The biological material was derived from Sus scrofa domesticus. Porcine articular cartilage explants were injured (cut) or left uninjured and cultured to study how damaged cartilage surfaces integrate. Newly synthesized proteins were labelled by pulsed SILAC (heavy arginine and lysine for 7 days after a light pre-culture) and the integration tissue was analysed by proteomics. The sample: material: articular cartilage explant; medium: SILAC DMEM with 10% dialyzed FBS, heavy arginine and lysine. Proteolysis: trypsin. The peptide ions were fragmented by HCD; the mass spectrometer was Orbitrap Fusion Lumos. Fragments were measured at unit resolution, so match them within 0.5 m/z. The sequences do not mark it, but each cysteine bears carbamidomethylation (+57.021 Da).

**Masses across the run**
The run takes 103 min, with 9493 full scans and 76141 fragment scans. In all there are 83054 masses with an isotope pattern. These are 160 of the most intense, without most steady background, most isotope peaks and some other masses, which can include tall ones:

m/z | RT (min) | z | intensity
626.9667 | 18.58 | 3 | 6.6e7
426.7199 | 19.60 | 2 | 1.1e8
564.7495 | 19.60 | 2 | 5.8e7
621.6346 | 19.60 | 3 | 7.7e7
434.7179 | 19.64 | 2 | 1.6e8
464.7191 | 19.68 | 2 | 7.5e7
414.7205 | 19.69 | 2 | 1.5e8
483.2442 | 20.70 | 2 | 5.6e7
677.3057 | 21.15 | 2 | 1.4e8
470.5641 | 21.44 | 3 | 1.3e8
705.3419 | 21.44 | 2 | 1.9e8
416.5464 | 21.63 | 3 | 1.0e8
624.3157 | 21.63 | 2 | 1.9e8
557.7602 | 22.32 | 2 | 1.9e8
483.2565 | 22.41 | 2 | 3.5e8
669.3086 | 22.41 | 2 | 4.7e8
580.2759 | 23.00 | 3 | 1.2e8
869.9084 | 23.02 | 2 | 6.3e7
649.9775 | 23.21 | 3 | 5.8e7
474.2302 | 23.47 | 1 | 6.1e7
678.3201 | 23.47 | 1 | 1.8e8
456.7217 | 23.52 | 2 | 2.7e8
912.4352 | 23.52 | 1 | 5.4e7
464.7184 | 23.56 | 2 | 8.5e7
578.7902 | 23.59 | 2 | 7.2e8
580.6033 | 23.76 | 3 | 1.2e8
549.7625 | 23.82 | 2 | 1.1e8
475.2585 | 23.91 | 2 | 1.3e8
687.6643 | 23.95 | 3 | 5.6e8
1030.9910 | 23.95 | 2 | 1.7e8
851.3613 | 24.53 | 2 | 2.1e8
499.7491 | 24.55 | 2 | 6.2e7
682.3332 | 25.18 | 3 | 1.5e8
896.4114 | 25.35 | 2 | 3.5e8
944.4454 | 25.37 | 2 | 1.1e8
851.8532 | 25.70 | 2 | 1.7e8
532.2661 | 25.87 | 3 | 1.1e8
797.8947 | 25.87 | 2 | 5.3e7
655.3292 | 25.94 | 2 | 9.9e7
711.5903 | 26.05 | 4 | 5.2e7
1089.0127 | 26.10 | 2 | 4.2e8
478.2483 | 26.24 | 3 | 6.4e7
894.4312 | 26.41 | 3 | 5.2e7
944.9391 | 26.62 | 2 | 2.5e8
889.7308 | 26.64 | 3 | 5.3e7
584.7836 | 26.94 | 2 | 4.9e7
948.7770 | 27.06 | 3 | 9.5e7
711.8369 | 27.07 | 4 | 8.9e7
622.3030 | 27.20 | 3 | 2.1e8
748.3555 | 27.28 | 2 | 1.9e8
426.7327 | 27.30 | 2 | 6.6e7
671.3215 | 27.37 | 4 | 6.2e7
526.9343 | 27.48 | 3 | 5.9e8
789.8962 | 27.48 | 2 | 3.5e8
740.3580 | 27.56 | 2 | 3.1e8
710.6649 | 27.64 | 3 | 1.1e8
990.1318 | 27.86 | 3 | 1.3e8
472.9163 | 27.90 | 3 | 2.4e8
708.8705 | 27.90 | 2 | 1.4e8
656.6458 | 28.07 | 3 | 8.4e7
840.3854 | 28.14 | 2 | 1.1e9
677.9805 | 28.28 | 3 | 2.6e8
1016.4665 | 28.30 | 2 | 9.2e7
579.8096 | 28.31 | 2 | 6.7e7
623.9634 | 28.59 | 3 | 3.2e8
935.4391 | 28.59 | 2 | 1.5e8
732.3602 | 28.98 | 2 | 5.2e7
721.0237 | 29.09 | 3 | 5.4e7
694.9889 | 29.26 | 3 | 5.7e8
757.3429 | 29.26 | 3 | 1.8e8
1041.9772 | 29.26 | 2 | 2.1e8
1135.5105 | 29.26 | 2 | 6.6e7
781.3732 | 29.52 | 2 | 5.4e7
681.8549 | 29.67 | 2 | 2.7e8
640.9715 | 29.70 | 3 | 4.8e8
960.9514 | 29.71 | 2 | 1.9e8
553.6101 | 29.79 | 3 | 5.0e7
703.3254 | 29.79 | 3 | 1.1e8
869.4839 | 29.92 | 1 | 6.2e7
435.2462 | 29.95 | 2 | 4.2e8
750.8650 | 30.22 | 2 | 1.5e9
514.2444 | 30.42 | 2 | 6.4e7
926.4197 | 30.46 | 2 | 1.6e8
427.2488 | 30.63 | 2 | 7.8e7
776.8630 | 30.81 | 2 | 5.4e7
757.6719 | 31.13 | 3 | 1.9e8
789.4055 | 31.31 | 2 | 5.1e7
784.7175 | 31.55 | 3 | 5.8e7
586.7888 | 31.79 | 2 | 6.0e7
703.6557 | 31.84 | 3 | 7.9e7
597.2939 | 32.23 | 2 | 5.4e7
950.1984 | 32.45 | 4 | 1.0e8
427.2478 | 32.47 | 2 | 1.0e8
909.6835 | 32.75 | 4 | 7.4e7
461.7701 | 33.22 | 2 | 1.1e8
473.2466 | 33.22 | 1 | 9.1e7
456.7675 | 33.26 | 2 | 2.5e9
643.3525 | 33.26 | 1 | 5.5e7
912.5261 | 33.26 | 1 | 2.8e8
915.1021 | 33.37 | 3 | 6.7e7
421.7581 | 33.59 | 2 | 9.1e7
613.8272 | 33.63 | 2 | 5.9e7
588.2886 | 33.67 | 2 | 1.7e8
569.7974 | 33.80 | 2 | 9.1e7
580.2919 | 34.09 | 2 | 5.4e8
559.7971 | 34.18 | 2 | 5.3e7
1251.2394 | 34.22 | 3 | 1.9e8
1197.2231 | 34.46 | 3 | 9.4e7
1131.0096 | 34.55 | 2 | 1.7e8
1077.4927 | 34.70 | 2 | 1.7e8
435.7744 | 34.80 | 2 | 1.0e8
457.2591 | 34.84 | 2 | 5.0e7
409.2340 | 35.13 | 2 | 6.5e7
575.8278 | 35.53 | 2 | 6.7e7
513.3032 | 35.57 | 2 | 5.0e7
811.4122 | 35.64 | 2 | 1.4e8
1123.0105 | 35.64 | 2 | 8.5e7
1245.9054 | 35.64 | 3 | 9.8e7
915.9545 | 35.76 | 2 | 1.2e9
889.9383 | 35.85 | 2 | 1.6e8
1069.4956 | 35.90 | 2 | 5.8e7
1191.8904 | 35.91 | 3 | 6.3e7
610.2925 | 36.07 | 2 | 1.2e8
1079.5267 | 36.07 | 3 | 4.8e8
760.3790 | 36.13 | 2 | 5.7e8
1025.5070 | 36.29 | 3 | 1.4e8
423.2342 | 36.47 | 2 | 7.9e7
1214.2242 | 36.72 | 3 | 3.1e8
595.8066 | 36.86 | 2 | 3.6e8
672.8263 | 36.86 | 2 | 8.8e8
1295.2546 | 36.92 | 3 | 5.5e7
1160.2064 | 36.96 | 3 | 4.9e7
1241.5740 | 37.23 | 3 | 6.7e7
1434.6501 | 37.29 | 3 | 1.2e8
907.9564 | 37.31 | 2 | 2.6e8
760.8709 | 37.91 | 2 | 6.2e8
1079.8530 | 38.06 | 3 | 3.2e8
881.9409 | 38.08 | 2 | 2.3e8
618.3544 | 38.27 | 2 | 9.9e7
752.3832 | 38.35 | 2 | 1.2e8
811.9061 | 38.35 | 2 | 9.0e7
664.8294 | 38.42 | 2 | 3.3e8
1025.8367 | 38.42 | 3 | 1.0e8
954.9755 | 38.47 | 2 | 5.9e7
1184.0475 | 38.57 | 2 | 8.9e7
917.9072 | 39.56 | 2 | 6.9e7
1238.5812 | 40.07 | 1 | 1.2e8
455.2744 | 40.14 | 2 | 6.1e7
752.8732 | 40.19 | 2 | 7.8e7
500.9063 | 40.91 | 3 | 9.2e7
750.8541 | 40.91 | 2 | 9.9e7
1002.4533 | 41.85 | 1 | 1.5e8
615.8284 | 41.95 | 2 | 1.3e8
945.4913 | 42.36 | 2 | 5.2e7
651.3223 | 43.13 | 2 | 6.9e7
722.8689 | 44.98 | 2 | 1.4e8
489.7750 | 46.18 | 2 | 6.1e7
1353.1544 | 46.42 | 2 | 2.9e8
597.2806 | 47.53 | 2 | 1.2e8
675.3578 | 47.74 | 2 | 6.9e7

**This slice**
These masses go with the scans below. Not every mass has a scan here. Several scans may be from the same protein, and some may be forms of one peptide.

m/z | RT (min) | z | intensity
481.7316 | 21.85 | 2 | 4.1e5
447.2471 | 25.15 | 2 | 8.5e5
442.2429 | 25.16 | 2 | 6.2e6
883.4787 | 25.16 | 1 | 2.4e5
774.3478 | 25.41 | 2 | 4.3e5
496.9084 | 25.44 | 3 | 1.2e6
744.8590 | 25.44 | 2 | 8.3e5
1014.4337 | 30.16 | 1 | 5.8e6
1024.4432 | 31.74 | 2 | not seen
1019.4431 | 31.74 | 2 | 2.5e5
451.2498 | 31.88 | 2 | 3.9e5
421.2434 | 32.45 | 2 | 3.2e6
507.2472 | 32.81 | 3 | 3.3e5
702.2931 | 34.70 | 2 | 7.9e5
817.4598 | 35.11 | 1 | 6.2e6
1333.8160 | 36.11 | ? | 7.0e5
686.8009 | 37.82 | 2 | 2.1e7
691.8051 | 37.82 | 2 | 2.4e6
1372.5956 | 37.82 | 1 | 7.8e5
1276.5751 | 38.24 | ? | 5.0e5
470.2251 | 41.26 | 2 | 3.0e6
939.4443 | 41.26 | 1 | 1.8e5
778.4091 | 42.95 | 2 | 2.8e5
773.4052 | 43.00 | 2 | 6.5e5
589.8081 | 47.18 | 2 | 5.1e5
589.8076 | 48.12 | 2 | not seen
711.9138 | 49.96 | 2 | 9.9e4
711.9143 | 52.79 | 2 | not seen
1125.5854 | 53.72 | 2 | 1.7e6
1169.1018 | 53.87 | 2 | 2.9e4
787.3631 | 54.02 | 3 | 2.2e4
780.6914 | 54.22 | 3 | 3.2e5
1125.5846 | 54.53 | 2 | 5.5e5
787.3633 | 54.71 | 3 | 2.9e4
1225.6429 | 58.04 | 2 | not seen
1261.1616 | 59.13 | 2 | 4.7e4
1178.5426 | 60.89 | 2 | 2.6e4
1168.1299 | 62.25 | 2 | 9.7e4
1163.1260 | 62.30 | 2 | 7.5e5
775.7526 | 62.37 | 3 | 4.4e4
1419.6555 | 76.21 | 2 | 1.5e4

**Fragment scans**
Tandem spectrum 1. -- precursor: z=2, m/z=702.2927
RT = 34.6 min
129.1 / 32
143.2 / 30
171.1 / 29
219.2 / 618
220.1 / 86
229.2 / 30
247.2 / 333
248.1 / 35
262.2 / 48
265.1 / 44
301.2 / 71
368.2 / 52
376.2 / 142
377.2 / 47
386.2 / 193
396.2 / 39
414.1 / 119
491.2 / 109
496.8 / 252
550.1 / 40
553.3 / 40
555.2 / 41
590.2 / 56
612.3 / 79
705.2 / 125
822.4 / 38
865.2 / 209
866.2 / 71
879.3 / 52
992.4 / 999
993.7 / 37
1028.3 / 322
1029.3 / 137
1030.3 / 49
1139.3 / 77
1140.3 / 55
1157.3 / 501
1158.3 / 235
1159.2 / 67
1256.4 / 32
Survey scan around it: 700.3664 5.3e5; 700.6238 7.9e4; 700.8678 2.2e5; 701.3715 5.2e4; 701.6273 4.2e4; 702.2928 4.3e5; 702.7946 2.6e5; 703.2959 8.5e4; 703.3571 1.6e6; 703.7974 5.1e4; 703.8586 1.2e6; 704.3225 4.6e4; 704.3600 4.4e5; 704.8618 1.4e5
Sequences that fit:
* FVEYCDVNDDK (99%)
Peak assignments:
mz,ion
262.2,y2
491.2,y4
590.2,y5
705.2,y6
865.2,y7
1028.3,y8
1157.3,y9
1256.4,y10
247.2,b2
376.2,b3
129.1,y1-18
1139.3,y9-18
229.2,b2-18
219.2,a2
866.2,y7 13C
1029.3,y8 13C
1158.3,y9 13C

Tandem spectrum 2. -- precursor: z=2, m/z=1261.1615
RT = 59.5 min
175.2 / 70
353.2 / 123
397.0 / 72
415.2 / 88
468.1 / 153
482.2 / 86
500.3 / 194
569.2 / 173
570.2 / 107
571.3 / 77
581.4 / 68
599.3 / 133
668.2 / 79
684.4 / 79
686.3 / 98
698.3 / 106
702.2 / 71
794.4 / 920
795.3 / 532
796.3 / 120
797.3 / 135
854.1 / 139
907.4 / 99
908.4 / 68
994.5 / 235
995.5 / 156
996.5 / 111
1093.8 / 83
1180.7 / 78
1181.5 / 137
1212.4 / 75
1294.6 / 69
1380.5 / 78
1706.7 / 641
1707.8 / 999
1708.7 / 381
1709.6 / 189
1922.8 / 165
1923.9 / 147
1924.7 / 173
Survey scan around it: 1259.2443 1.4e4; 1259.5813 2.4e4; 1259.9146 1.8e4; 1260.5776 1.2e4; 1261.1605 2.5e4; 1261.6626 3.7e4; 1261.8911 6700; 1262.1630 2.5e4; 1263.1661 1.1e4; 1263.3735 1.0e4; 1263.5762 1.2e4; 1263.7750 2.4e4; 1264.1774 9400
Sequences that fit:
* AISVEVSEPDNSLSVSIPQPSPLR (99%)
Peak assignments:
mz,ion
175.2,y1
569.2,y5
794.4,y7
907.4,y8
994.5,y9
1180.7,y11
1380.5,y13
1706.7,y16
854.1,y16^2+
1922.8,y18
500.3,b5
599.3,b6
686.3,b7
353.2,b4-18
482.2,b5-18
581.4,b6-18
668.2,b7-18
797.3,b8-18
795.3,y7 13C
908.4,y8 13C
995.5,y9 13C
1923.9,y18 13C

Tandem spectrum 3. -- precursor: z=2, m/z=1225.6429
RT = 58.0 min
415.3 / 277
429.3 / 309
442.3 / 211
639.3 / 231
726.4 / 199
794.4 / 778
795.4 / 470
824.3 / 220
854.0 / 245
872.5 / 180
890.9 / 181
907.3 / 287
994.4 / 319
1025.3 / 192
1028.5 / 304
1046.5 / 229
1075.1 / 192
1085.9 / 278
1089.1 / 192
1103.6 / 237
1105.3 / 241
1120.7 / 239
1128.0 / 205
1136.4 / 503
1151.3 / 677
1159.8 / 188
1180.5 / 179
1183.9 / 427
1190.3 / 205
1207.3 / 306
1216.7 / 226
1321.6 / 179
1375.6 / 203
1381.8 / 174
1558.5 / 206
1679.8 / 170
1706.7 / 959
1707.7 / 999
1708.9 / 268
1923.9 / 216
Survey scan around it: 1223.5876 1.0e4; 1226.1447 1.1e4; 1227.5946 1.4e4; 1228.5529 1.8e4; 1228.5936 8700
Relative to scan 2, the neutral mass is about 71.04 Da lighter. Shared peaks include scan 2's y7, y8, y9, y11, y16 and y16^2+.
Sequences that fit:
* ISVEVSEPDNSLSVSIPQPSPLR (80%)
Peak assignments:
mz,ion
794.4,y7
907.3,y8
994.4,y9
1180.5,y11
1706.7,y16
854.0,y16^2+
726.4,b7-18
824.3,b8-17
1216.7,p-18^2+
795.4,y7 13C
1707.7,y16 13C

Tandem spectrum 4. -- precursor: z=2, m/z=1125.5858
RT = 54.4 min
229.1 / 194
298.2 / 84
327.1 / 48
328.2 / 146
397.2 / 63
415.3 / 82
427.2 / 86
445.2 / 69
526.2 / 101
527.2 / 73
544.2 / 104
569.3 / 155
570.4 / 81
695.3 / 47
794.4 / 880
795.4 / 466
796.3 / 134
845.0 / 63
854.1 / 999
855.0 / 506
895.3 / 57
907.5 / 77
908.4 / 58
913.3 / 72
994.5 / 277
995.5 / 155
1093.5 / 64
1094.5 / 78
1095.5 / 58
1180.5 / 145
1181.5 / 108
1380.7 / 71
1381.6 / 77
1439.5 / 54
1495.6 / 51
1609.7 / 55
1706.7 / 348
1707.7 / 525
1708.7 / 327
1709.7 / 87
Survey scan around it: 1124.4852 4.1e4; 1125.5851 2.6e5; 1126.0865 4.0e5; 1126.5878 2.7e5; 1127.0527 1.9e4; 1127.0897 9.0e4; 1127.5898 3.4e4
Relative to scan 2, this peptide measures about 271.15 Da lighter. The peaks in common include that scan's y5, y7, y8, y9, y11, y13, y16 and y16^2+. Moved by the same mass: scan 2's b5 to 229.1 (b2 here), b6 to 328.2 (b3 here), b7 to 415.3 (b4 here).
Sequences that fit:
* VEVSEPDNSLSVSIPQPSPLR (99%)
Peak assignments:
mz,ion
569.3,y5
794.4,y7
907.5,y8
994.5,y9
1093.5,y10
1180.5,y11
1380.7,y13
1609.7,y15
1706.7,y16
854.1,y16^2+
229.1,b2
328.2,b3
415.3,b4
544.2,b5
845.0,y16-18^2+
397.2,b4-18
526.2,b5-18
1439.5,b14-17
795.4,y7 13C
995.5,y9 13C
1181.5,y11 13C
1381.6,y13 13C

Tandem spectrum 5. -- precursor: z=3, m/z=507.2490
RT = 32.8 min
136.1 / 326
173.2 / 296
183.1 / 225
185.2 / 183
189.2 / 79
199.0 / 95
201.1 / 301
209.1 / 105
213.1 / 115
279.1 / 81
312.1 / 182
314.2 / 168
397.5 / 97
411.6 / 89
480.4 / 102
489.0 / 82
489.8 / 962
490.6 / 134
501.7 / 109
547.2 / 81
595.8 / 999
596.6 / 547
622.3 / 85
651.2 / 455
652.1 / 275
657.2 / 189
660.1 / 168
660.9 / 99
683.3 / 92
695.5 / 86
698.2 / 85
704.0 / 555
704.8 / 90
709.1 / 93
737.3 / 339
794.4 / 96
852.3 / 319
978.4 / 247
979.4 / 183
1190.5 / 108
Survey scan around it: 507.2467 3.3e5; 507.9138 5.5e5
Sequences that fit:
* LSEPDPSHTLEER[Label:13C(6)15N(4)] (99%)
Peak assignments:
mz,ion
185.2,y1
314.2,y2
279.1,y4^2+
657.2,y5
794.4,y6
978.4,y8
489.8,y8^2+
547.2,y9^2+
1190.5,y10
595.8,y10^2+
704.0,y12^2+
201.1,b2
651.2,y11-18^2+
183.1,b2-18
312.1,b3-18
173.2,a2
397.5,y10^3+ or y6^2+
979.4,y8 13C

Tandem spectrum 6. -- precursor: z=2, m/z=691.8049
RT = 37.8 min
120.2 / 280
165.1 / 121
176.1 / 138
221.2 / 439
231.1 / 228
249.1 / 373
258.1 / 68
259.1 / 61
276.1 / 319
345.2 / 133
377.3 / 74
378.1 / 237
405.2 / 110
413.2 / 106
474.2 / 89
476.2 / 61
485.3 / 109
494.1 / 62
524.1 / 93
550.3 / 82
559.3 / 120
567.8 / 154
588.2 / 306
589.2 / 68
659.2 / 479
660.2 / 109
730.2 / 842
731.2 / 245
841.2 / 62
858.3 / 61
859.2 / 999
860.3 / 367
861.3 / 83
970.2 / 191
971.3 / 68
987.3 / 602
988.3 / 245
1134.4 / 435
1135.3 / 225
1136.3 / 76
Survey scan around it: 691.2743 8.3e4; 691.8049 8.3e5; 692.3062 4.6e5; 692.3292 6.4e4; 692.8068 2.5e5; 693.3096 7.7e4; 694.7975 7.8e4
Sequences that fit:
* FTFQEAANECR[Label:13C(6)15N(4)] (99%)
Peak assignments:
mz,ion
345.2,y2
474.2,y3
588.2,y4
659.2,y5
730.2,y6
859.2,y7
987.3,y8
494.1,y8^2+
1134.4,y9
567.8,y9^2+
249.1,b2
524.1,b4
841.2,y7-18
970.2,y8-17
485.3,y8-18^2+
231.1,b2-18
378.1,b3-18
221.2,a2
589.2,y4 13C
660.2,y5 13C
731.2,y6 13C
860.3,y7 13C
971.3,y8-17 13C
988.3,y8 13C
1135.3,y9 13C

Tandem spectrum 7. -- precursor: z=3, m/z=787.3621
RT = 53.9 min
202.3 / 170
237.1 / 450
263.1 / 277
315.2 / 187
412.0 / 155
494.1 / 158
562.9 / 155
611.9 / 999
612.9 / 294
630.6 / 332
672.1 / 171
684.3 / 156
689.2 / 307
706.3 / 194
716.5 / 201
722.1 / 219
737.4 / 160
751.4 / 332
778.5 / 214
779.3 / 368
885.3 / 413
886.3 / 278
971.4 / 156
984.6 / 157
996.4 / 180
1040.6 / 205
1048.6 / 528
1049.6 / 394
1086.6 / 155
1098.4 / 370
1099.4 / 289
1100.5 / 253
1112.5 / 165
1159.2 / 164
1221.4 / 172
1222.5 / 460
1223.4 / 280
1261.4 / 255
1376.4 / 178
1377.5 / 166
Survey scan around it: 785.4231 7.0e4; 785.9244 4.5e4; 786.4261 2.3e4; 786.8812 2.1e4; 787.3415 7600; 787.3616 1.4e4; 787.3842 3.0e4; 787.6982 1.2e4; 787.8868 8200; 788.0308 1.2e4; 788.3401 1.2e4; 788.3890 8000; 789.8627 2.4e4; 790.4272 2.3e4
Sequences that fit:
* TYGVR[Label:13C(6)15N(4)]PPSETYDVYCYVDR[Label:13C(6)15N(4)] (70%)
Peak assignments:
mz,ion
722.1,y5
885.3,y6
1099.4,y8
1048.6,y17^2+
684.3,b6
1098.4,b10
1261.4,b11
689.2,b12^2+
237.1,a2
886.3,y6 13C
1100.5,y8 13C

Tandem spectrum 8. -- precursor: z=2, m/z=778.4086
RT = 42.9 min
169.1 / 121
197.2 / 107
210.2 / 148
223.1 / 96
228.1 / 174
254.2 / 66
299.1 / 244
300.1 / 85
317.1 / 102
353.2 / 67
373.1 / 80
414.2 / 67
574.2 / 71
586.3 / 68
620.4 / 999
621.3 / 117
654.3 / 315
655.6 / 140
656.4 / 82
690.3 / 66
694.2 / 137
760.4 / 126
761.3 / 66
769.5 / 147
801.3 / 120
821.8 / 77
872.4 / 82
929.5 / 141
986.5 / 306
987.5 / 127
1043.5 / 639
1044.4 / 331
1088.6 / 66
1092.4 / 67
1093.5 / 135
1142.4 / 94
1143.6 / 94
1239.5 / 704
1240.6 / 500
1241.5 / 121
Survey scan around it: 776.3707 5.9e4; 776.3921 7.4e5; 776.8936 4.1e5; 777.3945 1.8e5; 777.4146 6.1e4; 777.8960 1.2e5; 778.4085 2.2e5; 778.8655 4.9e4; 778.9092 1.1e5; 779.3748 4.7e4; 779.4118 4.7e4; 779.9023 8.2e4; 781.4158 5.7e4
Sequences that fit:
* GSTAPVGGGAFPAISTR[Label:13C(6)15N(4)] (99%)
Peak assignments:
mz,ion
373.1,y3
654.3,y6
801.3,y7
872.4,y8
929.5,y9
986.5,y10
1043.5,y11
1142.4,y12
1239.5,y13
620.4,y13^2+
317.1,b4
414.2,b5
228.1,b3-18
299.1,b4-18
769.5,p-18^2+
987.5,y10 13C
1044.4,y11 13C
1240.6,y13 13C

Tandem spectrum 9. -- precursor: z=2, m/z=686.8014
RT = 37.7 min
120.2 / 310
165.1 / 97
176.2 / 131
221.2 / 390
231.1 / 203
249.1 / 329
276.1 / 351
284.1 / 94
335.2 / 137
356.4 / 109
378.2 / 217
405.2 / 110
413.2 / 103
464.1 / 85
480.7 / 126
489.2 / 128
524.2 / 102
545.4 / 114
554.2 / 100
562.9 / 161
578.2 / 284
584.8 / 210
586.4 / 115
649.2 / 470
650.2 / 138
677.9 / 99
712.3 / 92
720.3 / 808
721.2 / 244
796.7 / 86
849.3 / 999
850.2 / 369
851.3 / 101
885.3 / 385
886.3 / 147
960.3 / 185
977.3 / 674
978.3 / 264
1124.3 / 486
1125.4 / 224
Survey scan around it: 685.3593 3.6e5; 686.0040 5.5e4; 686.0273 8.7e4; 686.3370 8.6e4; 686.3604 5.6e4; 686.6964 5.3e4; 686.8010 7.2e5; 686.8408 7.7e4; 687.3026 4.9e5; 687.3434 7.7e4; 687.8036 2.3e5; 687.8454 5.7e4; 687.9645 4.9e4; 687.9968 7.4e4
Compared with scan 6, this peptide measures about 10.01 Da lighter. The peaks in common include that scan's b2 and b4. Moved by the same mass: that scan's y2 to 335.2, y3 to 464.1, y4 to 578.2, y5 to 649.2, y6 to 720.3.
Sequences that fit:
* FTFQEAANECR (99%)
Peak assignments:
mz,ion
335.2,y2
464.1,y3
578.2,y4
649.2,y5
720.3,y6
849.3,y7
977.3,y8
489.2,y8^2+
1124.3,y9
562.9,y9^2+
249.1,b2
524.2,b4
960.3,y8-17
231.1,b2-18
378.2,b3-18
221.2,a2
677.9,p-18^2+
650.2,y5 13C
721.2,y6 13C
850.2,y7 13C
978.3,y8 13C
1125.4,y9 13C

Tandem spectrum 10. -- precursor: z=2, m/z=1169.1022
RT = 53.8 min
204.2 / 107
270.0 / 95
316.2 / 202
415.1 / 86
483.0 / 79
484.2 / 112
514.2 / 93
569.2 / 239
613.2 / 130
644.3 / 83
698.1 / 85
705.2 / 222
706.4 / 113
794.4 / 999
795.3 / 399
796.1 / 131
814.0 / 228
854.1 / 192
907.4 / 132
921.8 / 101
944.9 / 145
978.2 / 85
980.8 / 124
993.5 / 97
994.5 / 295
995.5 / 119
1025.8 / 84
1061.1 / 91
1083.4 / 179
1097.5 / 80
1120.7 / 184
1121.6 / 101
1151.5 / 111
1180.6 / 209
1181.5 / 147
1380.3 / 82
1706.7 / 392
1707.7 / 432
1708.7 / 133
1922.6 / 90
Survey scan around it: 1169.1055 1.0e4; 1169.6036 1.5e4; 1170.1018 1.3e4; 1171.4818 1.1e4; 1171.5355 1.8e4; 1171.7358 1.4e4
Relative to scan 4, this peptide measures about 87.03 Da heavier. Shared peaks include scan 4's y5, y7, y8, y9, y11, y16 and y16^2+. Moved by the same mass: scan 4's b2 to 316.2 (b3 here), b3 to 415.1 (b4 here).
Sequences that fit:
* SVEVSEPDNSLSVSIPQPSPLR (90%)
Peak assignments:
mz,ion
569.2,y5
794.4,y7
907.4,y8
994.5,y9
1180.6,y11
1706.7,y16
854.1,y16^2+
1922.6,y18
316.2,b3
415.1,b4
270.0,y2-18
484.2,b5-18
613.2,b6-18
795.3,y7 13C
995.5,y9 13C
1181.5,y11 13C
1707.7,y16 13C

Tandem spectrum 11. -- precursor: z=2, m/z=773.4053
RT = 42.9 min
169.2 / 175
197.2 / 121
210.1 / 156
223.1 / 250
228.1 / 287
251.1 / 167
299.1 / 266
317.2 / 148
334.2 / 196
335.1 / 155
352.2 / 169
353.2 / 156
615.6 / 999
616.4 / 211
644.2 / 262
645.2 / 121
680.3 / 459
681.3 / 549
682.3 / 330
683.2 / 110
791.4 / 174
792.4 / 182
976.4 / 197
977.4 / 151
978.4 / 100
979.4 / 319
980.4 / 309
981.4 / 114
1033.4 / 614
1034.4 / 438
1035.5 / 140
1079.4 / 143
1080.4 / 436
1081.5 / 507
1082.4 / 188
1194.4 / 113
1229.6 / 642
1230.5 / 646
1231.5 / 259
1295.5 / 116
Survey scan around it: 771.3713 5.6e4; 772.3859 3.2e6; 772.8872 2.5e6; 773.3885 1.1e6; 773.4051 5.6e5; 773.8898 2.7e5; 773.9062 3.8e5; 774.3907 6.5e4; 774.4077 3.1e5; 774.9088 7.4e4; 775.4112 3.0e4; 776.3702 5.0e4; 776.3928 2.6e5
Relative to scan 8, this peptide measures about 10.01 Da lighter. The peaks in common include scan 8's b4. Shifted by that mass: scan 8's y6 to 644.2, y7 to 791.4, y10 to 976.4, y11 to 1033.4, y13 to 1229.6.
Sequences that fit:
* GSTAPVGGGAFPAISTR (90%)
Peak assignments:
mz,ion
644.2,y6
791.4,y7
976.4,y10
1033.4,y11
1229.6,y13
615.6,y13^2+
317.2,b4
228.1,b3-18
299.1,b4-18
645.2,y6 13C
977.4,y10 13C
1034.4,y11 13C

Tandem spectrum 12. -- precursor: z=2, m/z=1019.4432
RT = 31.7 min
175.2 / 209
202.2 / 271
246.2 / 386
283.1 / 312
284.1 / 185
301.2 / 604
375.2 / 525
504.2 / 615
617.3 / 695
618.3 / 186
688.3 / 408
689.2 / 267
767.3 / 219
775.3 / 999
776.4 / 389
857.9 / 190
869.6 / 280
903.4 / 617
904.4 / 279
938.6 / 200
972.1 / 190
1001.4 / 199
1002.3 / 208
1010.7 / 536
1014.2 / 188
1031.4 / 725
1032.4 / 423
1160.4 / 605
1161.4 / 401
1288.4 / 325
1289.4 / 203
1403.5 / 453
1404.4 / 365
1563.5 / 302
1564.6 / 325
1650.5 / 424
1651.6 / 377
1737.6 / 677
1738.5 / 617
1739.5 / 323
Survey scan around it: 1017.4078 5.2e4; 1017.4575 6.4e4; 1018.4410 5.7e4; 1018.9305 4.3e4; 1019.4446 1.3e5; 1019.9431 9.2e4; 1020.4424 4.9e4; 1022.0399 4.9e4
Sequences that fit:
* NSVSSCDQEQQSALEEAR (99%)
Peak assignments:
mz,ion
175.2,y1
246.2,y2
375.2,y3
504.2,y4
617.3,y5
688.3,y6
775.3,y7
903.4,y8
1031.4,y9
1160.4,y10
1288.4,y11
1403.5,y12
1563.5,y13
1650.5,y14
1737.6,y15
869.6,y15^2+
202.2,b2
301.2,b3
1014.2,y9-17
283.1,b3-18
1010.7,p-18^2+
618.3,y5 13C
776.4,y7 13C
904.4,y8 13C
1032.4,y9 13C
1161.4,y10 13C
1289.4,y11 13C
1404.4,y12 13C
1564.6,y13 13C
1651.6,y14 13C
1738.5,y15 13C

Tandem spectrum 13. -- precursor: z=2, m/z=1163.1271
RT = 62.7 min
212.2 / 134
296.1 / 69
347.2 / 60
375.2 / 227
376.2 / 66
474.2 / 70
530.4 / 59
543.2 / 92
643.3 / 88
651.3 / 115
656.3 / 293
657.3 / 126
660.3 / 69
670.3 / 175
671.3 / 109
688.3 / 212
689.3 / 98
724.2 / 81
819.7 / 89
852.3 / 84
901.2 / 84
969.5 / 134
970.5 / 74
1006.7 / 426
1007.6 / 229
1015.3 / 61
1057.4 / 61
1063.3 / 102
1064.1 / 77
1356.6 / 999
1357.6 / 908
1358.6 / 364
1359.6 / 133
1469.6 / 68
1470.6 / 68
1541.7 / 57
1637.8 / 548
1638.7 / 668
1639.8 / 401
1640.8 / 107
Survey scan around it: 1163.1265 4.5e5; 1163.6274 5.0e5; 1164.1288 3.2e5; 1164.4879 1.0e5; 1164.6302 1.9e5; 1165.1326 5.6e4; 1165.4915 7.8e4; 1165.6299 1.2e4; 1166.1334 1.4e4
Sequences that fit:
* VTLPNYPAIPSDATLEIQNLR (90%)
Peak assignments:
mz,ion
530.4,y4
643.3,y5
1057.4,y9
1356.6,y12
1469.6,y13
1637.8,y15
819.7,y15^2+
901.2,y16^2+
1006.7,y18^2+
1063.3,y19^2+
688.3,b6
969.5,b9
296.1,b3-18
670.3,b6-18
660.3,a6
689.3,b6 13C
970.5,b9 13C
1357.6,y12 13C
1470.6,y13 13C
1638.7,y15 13C

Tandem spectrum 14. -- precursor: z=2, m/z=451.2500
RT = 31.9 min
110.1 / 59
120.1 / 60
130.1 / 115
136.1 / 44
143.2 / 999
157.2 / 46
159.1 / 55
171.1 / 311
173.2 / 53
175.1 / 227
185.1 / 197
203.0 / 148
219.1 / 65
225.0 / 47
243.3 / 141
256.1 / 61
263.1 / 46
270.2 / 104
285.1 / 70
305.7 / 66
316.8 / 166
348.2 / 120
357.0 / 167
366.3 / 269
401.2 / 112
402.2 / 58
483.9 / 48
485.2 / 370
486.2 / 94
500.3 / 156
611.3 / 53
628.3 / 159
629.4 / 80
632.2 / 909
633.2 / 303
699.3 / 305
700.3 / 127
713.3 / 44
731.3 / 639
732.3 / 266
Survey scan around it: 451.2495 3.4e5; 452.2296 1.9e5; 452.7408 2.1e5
Sequences that fit:
* GIVFHYR[Label:13C(6)15N(4)] (99%)
Peak assignments:
mz,ion
185.1,y1
348.2,y2
485.2,y3
632.2,y4
316.8,y4^2+
731.3,y5
366.3,y5^2+
171.1,b2
270.2,b3
713.3,y5-18
699.3,b6-18
143.2,a2
110.1,imm H
120.1,imm F
136.1,imm Y
486.2,y3 13C
633.2,y4 13C
700.3,b6-18 13C
732.3,y5 13C

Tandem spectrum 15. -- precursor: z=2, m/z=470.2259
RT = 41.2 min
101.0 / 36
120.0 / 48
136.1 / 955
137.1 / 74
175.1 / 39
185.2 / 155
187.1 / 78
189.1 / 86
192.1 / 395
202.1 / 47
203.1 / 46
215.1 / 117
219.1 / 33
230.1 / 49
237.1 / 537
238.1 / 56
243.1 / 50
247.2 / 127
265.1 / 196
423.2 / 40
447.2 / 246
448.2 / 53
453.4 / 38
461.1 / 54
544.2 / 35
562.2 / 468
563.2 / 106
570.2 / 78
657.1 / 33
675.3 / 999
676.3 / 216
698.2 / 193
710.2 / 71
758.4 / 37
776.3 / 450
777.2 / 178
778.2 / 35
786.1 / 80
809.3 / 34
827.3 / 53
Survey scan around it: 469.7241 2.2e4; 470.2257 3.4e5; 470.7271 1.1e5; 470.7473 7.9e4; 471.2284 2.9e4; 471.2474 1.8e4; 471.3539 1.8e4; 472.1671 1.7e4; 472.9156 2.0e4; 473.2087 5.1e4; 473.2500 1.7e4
Sequences that fit:
* YTLDFDR[Label:13C(6)15N(4)] (99%)
Peak assignments:
mz,ion
185.2,y1
447.2,y3
562.2,y4
675.3,y5
776.3,y6
265.1,b2
544.2,y4-18
758.4,y6-18
247.2,b2-18
237.1,a2
120.0,imm F
448.2,y3 13C
563.2,y4 13C
676.3,y5 13C
777.2,y6 13C

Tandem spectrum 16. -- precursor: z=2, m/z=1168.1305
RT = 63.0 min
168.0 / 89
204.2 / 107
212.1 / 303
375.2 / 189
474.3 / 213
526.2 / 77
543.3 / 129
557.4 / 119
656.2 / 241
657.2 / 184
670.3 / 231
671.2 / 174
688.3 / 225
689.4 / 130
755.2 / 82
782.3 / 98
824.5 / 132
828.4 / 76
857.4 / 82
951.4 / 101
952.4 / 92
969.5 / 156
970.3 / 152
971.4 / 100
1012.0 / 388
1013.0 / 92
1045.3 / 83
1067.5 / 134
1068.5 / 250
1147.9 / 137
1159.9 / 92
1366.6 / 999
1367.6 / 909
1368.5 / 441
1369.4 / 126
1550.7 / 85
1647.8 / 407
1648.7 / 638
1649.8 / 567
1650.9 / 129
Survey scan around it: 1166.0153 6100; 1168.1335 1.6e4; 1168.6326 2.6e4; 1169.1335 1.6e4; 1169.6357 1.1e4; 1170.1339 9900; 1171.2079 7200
Compared with scan 13, this peptide measures about 10.01 Da heavier. The peaks in common include scan 13's b6 and b9. Shifted by that mass, divided by the ion's charge: scan 13's y9 to 1067.5, y12 to 1366.6, y15 to 1647.8, y15^2+ to 824.5, y18^2+ to 1012.0.
Sequences that fit:
* VTLPNYPAIPSDATLEIQNLR[Label:13C(6)15N(4)] (90%)
Peak assignments:
mz,ion
782.3,y6
1067.5,y9
1366.6,y12
1550.7,y14
1647.8,y15
824.5,y15^2+
1012.0,y18^2+
1068.5,y19^2+
688.3,b6
969.5,b9
168.0,y1-17
670.3,b6-18
951.4,b9-18
828.4,a8
689.4,b6 13C
1367.6,y12 13C

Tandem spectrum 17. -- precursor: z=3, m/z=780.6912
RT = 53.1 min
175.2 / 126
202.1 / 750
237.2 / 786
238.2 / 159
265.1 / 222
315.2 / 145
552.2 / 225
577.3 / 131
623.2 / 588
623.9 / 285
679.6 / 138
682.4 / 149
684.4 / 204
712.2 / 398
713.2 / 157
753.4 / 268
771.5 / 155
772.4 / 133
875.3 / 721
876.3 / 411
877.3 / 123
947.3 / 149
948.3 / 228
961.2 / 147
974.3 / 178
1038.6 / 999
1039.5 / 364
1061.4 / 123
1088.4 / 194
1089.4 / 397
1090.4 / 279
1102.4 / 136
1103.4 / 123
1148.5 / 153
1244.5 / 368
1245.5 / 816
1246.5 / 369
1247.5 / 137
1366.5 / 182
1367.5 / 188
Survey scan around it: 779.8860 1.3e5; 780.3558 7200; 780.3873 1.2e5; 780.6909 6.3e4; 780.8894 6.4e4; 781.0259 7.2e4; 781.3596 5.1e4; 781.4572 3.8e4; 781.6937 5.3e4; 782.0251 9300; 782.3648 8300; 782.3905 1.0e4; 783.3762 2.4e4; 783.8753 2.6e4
Sequences that fit:
* TYGVRPPSETYDVYCYVDR (99%)
Peak assignments:
mz,ion
175.2,y1
552.2,y4
712.2,y5
875.3,y6
974.3,y7
1089.4,y8
1038.6,y17^2+
265.1,b2
577.3,b5
1088.4,b10
1366.5,b12
753.4,b7-18
237.2,a2
713.2,y5 13C
876.3,y6 13C
1090.4,y8 13C
1367.5,b12 13C

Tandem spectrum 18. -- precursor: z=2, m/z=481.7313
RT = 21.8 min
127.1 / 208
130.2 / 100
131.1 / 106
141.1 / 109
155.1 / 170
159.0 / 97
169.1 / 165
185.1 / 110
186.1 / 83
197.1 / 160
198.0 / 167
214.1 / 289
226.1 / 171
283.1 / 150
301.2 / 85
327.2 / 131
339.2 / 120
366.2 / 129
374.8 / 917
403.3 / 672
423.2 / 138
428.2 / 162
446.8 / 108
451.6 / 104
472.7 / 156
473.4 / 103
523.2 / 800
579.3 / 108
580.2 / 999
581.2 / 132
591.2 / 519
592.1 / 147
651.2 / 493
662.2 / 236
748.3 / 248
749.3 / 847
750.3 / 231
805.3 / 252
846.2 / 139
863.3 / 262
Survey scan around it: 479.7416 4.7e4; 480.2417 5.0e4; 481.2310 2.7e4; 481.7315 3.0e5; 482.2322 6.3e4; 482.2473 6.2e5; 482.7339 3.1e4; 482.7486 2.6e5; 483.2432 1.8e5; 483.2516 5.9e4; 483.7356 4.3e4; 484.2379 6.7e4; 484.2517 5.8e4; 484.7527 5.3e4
Sequences that fit:
* VNSAYQDR[Label:13C(6)15N(4)] (99%)
Peak assignments:
mz,ion
185.1,y1
428.2,y3
591.2,y4
662.2,y5
749.3,y6
863.3,y7
214.1,b2
301.2,b3
283.1,b3-18 or y2-17
472.7,p-18^2+
592.1,y4 13C
750.3,y6 13C

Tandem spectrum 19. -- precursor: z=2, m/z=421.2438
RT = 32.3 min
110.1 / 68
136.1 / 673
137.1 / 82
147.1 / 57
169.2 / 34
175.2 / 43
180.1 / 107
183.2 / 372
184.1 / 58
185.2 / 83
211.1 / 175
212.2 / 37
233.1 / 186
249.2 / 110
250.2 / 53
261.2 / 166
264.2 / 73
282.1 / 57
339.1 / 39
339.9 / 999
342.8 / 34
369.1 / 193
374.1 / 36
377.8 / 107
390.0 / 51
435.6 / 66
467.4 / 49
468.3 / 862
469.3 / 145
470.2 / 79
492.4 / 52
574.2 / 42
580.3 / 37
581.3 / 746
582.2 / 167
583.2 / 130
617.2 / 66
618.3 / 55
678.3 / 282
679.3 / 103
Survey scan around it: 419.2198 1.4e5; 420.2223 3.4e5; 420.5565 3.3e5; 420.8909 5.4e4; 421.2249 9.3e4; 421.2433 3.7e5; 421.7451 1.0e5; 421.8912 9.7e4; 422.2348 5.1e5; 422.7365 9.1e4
Sequences that fit:
* YPIVSPR[Label:13C(6)15N(4)] (99%)
Peak assignments:
mz,ion
185.2,y1
282.1,y2
369.1,y3
468.3,y4
581.3,y5
678.3,y6
339.9,y6^2+
261.2,b2
374.1,b3
264.2,y2-18
233.1,a2
469.3,y4 13C
582.2,y5 13C
679.3,y6 13C

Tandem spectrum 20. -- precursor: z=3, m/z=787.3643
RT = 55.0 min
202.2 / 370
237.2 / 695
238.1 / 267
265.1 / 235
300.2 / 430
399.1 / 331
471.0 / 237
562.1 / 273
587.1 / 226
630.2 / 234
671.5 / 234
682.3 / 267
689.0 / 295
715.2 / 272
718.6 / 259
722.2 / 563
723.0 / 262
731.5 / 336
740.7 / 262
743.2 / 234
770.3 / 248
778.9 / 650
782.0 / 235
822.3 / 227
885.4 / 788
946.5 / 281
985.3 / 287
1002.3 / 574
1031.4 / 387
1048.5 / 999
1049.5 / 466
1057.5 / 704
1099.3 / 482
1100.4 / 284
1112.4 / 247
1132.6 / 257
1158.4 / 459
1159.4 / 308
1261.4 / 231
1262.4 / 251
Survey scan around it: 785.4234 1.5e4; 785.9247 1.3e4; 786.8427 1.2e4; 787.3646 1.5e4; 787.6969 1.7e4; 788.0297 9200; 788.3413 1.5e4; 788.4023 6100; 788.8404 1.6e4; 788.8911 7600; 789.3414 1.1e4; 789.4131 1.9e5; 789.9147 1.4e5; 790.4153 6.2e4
Sequences that fit:
* TYGVR[Label:13C(6)15N(4)]PPSETYDVYCYVDR[Label:13C(6)15N(4)] (99%)
Peak assignments:
mz,ion
300.2,y2
399.1,y3
562.1,y4
722.2,y5
885.4,y6
1099.3,y8
1262.4,y9
682.3,y10^2+
1048.5,y17^2+
265.1,b2
587.1,b5
1261.4,b11
689.0,b12^2+
1031.4,b17^2+
237.2,a2
1100.4,y8 13C

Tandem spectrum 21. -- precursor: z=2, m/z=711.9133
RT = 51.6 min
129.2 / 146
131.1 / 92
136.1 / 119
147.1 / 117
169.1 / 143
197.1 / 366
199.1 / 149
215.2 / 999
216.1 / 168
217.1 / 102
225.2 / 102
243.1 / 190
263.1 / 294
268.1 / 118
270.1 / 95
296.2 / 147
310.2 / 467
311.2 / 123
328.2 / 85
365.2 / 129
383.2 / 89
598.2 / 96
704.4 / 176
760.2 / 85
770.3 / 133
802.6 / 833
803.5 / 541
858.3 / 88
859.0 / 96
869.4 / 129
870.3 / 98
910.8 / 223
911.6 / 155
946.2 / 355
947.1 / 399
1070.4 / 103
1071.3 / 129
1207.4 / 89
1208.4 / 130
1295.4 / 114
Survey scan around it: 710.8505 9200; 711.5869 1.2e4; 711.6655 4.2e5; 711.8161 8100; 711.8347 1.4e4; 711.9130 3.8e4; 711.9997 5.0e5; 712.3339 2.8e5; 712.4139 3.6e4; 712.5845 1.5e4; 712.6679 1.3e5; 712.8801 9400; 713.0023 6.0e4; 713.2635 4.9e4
Sequences that fit:
* EVVLLVATEGQVR[Label:13C(6)15N(4)] (45%)
Peak assignments:
mz,ion
598.2,y5
770.3,y7
869.4,y8
328.2,b3
310.2,b3-18

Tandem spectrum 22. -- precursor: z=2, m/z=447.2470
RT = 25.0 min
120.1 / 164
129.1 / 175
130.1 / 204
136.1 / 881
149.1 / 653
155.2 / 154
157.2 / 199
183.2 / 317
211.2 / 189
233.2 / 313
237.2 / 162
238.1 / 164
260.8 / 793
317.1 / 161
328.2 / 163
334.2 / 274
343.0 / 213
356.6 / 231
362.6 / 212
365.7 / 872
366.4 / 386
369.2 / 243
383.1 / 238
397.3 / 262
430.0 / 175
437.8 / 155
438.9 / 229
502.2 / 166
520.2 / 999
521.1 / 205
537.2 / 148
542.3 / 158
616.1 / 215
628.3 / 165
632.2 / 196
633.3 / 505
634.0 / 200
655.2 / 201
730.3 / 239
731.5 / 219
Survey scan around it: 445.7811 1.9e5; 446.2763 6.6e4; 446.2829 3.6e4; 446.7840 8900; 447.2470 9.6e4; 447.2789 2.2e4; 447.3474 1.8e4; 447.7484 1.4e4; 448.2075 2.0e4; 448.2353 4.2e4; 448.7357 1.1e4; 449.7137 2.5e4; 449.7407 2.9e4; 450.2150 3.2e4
Sequences that fit:
* YPIHTPR[Label:13C(6)15N(4)] (95%)
Peak assignments:
mz,ion
383.1,y3
520.2,y4
260.8,y4^2+
633.3,y5
317.1,y5^2+
730.3,y6
365.7,y6^2+
502.2,y4-18
521.1,y4 13C

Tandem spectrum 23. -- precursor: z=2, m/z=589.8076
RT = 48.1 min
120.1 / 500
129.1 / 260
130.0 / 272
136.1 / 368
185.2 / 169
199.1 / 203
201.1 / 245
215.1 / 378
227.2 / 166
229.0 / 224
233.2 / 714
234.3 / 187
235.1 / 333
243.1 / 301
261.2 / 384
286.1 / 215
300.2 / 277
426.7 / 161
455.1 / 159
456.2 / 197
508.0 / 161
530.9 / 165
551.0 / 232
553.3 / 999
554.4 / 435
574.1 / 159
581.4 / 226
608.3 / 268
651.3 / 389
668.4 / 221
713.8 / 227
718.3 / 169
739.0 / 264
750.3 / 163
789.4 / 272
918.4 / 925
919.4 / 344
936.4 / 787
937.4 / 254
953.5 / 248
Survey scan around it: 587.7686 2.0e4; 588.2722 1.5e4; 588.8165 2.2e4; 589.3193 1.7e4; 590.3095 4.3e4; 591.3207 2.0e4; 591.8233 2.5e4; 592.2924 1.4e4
Sequences that fit:
* LEGEVFFATR[Label:13C(6)15N(4)] (99%)
Peak assignments:
mz,ion
185.2,y1
286.1,y2
651.3,y5
750.3,y6
936.4,y8
243.1,b2
300.2,b3
215.1,a2
120.1,imm F
937.4,y8 13C

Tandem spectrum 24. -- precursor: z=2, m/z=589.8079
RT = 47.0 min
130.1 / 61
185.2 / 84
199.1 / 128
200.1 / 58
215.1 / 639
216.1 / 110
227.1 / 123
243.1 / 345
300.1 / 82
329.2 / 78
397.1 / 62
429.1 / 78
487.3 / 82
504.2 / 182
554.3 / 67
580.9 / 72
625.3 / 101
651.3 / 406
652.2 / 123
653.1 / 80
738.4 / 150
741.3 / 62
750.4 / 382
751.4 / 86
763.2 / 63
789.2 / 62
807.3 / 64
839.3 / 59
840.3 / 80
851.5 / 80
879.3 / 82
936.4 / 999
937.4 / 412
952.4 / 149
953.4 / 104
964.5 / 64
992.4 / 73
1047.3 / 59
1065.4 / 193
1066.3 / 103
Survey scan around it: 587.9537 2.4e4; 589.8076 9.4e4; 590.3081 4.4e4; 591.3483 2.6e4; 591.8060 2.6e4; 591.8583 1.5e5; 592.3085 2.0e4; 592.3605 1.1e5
Same precursor as scan 23. The peaks in common include scan 23's b2, b3, y1, y5, y6 and y8.
Sequences that fit:
* LEGEVFFATR[Label:13C(6)15N(4)] (99%)
Peak assignments:
mz,ion
185.2,y1
504.2,y4
651.3,y5
750.4,y6
879.3,y7
936.4,y8
1065.4,y9
243.1,b2
300.1,b3
429.1,b4
487.3,y4-17
215.1,a2
580.9,p-18^2+
652.2,y5 13C
751.4,y6 13C
937.4,y8 13C
1066.3,y9 13C

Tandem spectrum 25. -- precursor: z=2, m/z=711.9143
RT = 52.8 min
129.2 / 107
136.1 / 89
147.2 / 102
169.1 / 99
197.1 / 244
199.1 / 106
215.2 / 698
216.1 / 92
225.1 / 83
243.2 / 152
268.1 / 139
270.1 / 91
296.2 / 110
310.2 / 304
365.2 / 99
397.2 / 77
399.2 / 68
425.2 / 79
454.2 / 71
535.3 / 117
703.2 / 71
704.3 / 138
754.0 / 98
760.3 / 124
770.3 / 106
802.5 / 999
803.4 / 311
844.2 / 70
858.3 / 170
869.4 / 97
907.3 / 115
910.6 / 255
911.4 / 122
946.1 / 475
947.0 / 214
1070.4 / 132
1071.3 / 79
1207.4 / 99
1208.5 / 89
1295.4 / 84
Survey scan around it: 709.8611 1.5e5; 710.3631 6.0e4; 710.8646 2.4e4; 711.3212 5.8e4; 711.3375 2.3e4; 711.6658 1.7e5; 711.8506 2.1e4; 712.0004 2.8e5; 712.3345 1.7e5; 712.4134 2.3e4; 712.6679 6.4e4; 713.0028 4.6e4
Sequences that fit:
* EVVLLVATEGQVR[Label:13C(6)15N(4)] (35%)
* PTARHVIIKMEK (5%)
Another sequence also explains some of the peaks.
Peak assignments (first sequence):
mz,ion
770.3,y7
869.4,y8
310.2,b3-18
703.2,p-18^2+

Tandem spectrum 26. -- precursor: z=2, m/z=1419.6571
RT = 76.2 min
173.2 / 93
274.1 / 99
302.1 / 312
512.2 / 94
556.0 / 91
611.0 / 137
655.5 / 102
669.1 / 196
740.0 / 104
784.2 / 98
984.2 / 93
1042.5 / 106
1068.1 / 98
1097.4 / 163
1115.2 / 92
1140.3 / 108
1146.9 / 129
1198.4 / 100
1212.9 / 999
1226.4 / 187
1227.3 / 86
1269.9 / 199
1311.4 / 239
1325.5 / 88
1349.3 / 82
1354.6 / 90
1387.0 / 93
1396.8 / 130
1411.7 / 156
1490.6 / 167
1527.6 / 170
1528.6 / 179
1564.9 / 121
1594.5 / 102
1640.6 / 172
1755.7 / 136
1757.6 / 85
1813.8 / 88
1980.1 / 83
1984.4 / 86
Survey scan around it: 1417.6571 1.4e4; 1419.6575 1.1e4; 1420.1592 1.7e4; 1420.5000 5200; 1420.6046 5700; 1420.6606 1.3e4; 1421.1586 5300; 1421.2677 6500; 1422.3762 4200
Sequences that fit:
* DGELPVEDDIDLSDVELDDLEK[Label:13C(6)15N(2)]DEL (99%)
Peak assignments:
mz,ion
984.2,y8
1097.4,y9
1226.4,y10
1325.5,y11
1527.6,y13
1640.6,y14
1755.7,y15
1212.9,y21^2+
302.1,b3
1198.4,b11
1311.4,b12
1594.5,b15-18
274.1,a3
512.2,y4 or b5
1227.3,y10 13C
1528.6,y13 13C

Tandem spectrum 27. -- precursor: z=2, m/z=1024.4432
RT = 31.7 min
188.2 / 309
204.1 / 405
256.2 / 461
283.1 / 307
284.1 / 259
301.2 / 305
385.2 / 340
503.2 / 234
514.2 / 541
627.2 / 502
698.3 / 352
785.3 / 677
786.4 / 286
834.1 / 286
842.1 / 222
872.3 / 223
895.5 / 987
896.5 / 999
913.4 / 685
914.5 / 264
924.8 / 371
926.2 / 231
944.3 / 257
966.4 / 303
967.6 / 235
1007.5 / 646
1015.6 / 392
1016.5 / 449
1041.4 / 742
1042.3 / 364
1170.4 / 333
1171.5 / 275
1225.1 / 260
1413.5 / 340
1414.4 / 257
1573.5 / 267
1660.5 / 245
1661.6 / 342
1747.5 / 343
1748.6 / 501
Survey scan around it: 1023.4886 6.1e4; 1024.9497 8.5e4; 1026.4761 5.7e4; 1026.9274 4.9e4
Relative to scan 12, this peptide measures about 10.00 Da heavier. Recurring here: scan 12's b3. Moved by the same mass: scan 12's y2 to 256.2, y3 to 385.2, y4 to 514.2, y5 to 627.2, y6 to 698.3.
Sequences that fit:
* NSVSSCDQEQQSALEEAR[Label:13C(6)15N(4)] (99%)
Peak assignments:
mz,ion
256.2,y2
385.2,y3
514.2,y4
627.2,y5
698.3,y6
785.3,y7
913.4,y8
1041.4,y9
1170.4,y10
1413.5,y12
1573.5,y13
1660.5,y14
1747.5,y15
967.6,y17^2+
301.2,b3
1007.5,b9
283.1,b3-18
1015.6,p-18^2+
786.4,y7 13C
914.5,y8 13C
1042.3,y9 13C
1171.5,y10 13C
1414.4,y12 13C

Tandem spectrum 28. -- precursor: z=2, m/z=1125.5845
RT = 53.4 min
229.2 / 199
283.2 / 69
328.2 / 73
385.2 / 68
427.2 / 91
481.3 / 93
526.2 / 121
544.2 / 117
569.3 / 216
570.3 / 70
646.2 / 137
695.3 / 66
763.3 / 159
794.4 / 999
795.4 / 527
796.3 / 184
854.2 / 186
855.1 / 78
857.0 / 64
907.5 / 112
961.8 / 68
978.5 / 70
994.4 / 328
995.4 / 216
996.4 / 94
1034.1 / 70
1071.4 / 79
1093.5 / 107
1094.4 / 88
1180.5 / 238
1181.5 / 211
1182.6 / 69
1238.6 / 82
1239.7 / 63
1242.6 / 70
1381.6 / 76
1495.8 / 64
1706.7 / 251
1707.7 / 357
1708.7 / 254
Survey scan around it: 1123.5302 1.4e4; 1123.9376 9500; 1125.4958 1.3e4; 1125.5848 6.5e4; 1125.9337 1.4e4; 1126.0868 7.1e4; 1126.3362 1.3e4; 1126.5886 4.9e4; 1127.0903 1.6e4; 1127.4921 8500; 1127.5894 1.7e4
Same precursor as scan 4. Recurring here: scan 4's y5, y7, y8, y9, y10, y11, y16 and y16^2+.
Sequences that fit:
* VEVSEPDNSLSVSIPQPSPLR (99%)
Peak assignments:
mz,ion
385.2,y3
569.3,y5
794.4,y7
907.5,y8
994.4,y9
1093.5,y10
1180.5,y11
1706.7,y16
854.2,y16^2+
961.8,y18^2+
229.2,b2
328.2,b3
544.2,b5
526.2,b5-18
1238.6,b12-18
570.3,y5 13C
795.4,y7 13C
995.4,y9 13C
1094.4,y10 13C
1181.5,y11 13C

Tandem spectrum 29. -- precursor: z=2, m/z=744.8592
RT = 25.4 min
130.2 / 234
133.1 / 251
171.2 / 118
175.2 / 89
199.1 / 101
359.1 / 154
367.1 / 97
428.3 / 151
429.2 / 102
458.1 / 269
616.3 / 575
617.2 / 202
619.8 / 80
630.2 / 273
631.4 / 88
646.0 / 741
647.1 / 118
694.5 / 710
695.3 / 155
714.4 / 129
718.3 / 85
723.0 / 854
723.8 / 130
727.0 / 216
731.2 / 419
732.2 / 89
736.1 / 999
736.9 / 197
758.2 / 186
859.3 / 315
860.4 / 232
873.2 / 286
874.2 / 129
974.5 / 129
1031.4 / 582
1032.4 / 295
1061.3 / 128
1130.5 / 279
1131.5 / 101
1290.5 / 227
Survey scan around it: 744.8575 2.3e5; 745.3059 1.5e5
Sequences that fit:
* TPCVGDKDSTPGVR (99%)
Peak assignments:
mz,ion
175.2,y1
428.3,y4
616.3,y6
731.2,y7
859.3,y8
974.5,y9
1031.4,y10
1130.5,y11
1290.5,y12
646.0,y12^2+
694.5,y13^2+
199.1,b2
359.1,b3
458.1,b4
630.2,b6
758.2,b7
873.2,b8
1061.3,b10
171.2,a2
736.1,p-18^2+
617.2,y6 13C
631.4,b6 13C
732.2,y7 13C
874.2,b8 13C
1032.4,y10 13C
1131.5,y11 13C

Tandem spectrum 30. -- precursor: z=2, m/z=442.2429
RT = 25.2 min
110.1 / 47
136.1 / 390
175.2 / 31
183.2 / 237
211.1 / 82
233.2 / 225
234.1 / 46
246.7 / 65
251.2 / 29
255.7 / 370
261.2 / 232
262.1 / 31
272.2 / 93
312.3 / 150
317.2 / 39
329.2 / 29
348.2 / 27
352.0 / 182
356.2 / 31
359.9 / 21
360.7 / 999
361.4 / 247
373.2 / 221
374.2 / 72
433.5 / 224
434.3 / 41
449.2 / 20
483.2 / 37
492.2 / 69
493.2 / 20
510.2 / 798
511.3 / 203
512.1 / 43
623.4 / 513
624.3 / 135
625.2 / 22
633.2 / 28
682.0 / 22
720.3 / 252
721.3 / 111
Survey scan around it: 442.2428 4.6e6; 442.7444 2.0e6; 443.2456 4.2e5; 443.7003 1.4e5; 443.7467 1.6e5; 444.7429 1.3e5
Against scan 22, this peptide measures about 10.01 Da lighter. Moved by the same mass, divided by the ion's charge: that scan's y3 to 373.2, y4 to 510.2, y4^2+ to 255.7, y5 to 623.4, y5^2+ to 312.3.
Sequences that fit:
* YPIHTPR (99%)
Peak assignments:
mz,ion
175.2,y1
272.2,y2
373.2,y3
510.2,y4
255.7,y4^2+
623.4,y5
312.3,y5^2+
720.3,y6
360.7,y6^2+
261.2,b2
374.2,b3
511.3,b4
492.2,y4-18
233.2,a2
433.5,p-18^2+
110.1,imm H
624.3,y5 13C
721.3,y6 13C

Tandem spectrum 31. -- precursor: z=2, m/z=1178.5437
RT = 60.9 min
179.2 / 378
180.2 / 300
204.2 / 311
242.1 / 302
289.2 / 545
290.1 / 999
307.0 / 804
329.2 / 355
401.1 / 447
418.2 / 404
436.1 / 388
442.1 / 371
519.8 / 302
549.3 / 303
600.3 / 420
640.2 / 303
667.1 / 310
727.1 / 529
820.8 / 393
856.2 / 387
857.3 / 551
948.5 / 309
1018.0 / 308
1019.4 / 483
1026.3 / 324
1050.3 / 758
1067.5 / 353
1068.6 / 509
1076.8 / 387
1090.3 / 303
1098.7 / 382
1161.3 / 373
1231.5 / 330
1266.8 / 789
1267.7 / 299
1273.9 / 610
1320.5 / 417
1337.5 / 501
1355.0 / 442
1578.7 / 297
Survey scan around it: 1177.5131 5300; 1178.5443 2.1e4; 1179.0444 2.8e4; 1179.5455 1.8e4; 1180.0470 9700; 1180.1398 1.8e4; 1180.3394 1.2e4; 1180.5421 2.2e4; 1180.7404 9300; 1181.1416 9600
Sequences that fit:
* TGAVIASPEQLQAAYEAGYEQC (99%)
Peak assignments:
mz,ion
179.2,y1
307.0,y2
436.1,y3
727.1,y6
856.2,y7
1019.4,y8
1090.3,y9
1161.3,y10
329.2,b4
442.1,b5
600.3,b7
1067.5,b11
1266.8,b13
1337.5,b14
1267.7,b13 13C

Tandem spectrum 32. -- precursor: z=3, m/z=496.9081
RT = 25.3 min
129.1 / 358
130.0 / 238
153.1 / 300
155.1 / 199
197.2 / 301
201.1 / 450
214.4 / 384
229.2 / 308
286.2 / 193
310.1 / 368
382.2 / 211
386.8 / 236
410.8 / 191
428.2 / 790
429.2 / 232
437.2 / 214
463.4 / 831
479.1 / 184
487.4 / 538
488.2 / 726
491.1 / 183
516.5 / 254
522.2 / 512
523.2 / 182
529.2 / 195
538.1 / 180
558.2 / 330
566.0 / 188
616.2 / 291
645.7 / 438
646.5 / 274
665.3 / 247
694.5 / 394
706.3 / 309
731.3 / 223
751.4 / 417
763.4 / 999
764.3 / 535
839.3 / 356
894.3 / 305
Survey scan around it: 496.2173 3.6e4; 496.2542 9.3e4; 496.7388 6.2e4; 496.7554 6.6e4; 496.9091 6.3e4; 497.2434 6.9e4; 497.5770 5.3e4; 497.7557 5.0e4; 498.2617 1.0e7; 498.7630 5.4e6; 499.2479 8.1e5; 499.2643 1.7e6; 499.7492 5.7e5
The same neutral mass as scan 29, at another charge and at about the same time. Shared peaks include that scan's y4, y6, y7, y12^2+ and y13^2+.
Sequences that fit:
* TPCVGDKDSTPGVR (99%)
Peak assignments:
mz,ion
428.2,y4
529.2,y5
616.2,y6
731.3,y7
488.2,y9^2+
516.5,y10^2+
566.0,y11^2+
645.7,y12^2+
694.5,y13^2+
463.4,y13^3+
437.2,b8^2+
491.1,p-18^3+
429.2,y4 13C

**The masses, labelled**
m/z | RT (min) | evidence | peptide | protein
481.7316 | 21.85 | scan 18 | VNSAYQDR[Label:13C(6)15N(4)] | ACAN
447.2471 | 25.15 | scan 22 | YPIHTPR[Label:13C(6)15N(4)] | ACAN
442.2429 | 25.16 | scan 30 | YPIHTPR | ACAN
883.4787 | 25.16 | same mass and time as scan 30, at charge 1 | YPIHTPR | ACAN
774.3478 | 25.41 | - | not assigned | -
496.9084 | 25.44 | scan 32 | TPCVGDKDSTPGVR | ACAN
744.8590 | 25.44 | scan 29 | TPCVGDKDSTPGVR | ACAN
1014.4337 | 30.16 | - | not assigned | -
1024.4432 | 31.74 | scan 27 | NSVSSCDQEQQSALEEAR[Label:13C(6)15N(4)] | SPARC related modular calcium binding 2 (A0A8D1ISD6)
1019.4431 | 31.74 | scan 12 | NSVSSCDQEQQSALEEAR | SPARC related modular calcium binding 2 (A0A8D1ISD6)
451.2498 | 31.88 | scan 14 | GIVFHYR[Label:13C(6)15N(4)] | ACAN
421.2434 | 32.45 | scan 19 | YPIVSPR[Label:13C(6)15N(4)] | ACAN
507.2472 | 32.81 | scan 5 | LSEPDPSHTLEER[Label:13C(6)15N(4)] | SPARC related modular calcium binding 2 (A0A8D1ISD6)
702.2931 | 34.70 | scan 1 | FVEYCDVNDDK | SPARC related modular calcium binding 2 (A0A8D1ISD6)
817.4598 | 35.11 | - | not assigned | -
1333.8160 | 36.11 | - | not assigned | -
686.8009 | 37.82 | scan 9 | FTFQEAANECR | ACAN
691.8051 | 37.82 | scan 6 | FTFQEAANECR[Label:13C(6)15N(4)] | ACAN
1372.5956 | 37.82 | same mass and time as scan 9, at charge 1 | FTFQEAANECR | ACAN
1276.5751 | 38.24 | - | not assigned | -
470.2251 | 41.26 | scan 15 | YTLDFDR[Label:13C(6)15N(4)] | ACAN
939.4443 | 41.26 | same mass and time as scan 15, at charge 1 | YTLDFDR[Label:13C(6)15N(4)] | ACAN
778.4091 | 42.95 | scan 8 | GSTAPVGGGAFPAISTR[Label:13C(6)15N(4)] | Protein disulfide-isomerase A6 (A0A8D0U8C8)
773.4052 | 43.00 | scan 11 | GSTAPVGGGAFPAISTR | Protein disulfide-isomerase A6 (A0A8D0U8C8)
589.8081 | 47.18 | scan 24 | LEGEVFFATR[Label:13C(6)15N(4)] | ACAN
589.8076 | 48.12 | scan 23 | LEGEVFFATR[Label:13C(6)15N(4)] | ACAN
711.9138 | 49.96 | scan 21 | EVVLLVATEGQVR[Label:13C(6)15N(4)] (only a guess) | ACAN, if the peptide is right
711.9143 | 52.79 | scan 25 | EVVLLVATEGQVR[Label:13C(6)15N(4)] (only a guess) | ACAN, if the peptide is right
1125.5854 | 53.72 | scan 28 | VEVSEPDNSLSVSIPQPSPLR | ACAN
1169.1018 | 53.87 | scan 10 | SVEVSEPDNSLSVSIPQPSPLR | ACAN
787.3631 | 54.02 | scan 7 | TYGVR[Label:13C(6)15N(4)]PPSETYDVYCYVDR[Label:13C(6)15N(4)] (uncertain) | ACAN, if the peptide is right
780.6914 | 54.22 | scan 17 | TYGVRPPSETYDVYCYVDR | ACAN
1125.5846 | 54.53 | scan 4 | VEVSEPDNSLSVSIPQPSPLR | ACAN
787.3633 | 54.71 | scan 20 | TYGVR[Label:13C(6)15N(4)]PPSETYDVYCYVDR[Label:13C(6)15N(4)] | ACAN
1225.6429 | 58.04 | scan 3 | ISVEVSEPDNSLSVSIPQPSPLR (uncertain) | ACAN, if the peptide is right
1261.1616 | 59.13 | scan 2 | AISVEVSEPDNSLSVSIPQPSPLR | ACAN
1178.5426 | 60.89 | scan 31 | TGAVIASPEQLQAAYEAGYEQC | ACAN
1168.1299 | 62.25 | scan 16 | VTLPNYPAIPSDATLEIQNLR[Label:13C(6)15N(4)] | ACAN
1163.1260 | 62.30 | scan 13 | VTLPNYPAIPSDATLEIQNLR | ACAN
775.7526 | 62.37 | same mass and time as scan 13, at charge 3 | VTLPNYPAIPSDATLEIQNLR | ACAN
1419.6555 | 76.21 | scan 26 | DGELPVEDDIDLSDVELDDLEK[Label:13C(6)15N(2)]DEL | Protein disulfide-isomerase A6 (A0A8D0U8C8)

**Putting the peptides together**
- Scans 1, 5, 12 and 27: 3 peptides of SPARC related modular calcium binding 2 (A0A8D1ISD6). These scans cover residues 405-422, 531-543 and 585-595 of its 639 residues.
- Scans 2, 4, 6, 9, 10, 13, 14, 15, 16, 17, 18, 19, 20, 22, 23, 24, 28, 29, 30, 31 and 32: 14 peptides of Aggrecan core protein (ACAN, Q29011). These scans cover residues 17-40, 96-124, 152-158, 164-170, 211-217, 264-274, 512-533 and 545-594 of its 2434 residues. Scans 3, 7, 21 and 25 may belong here too.
- Scans 8, 11 and 26: 2 peptides of Protein disulfide-isomerase A6 (A0A8D0U8C8). These scans cover residues 492-508 and 515-539 of its 539 residues.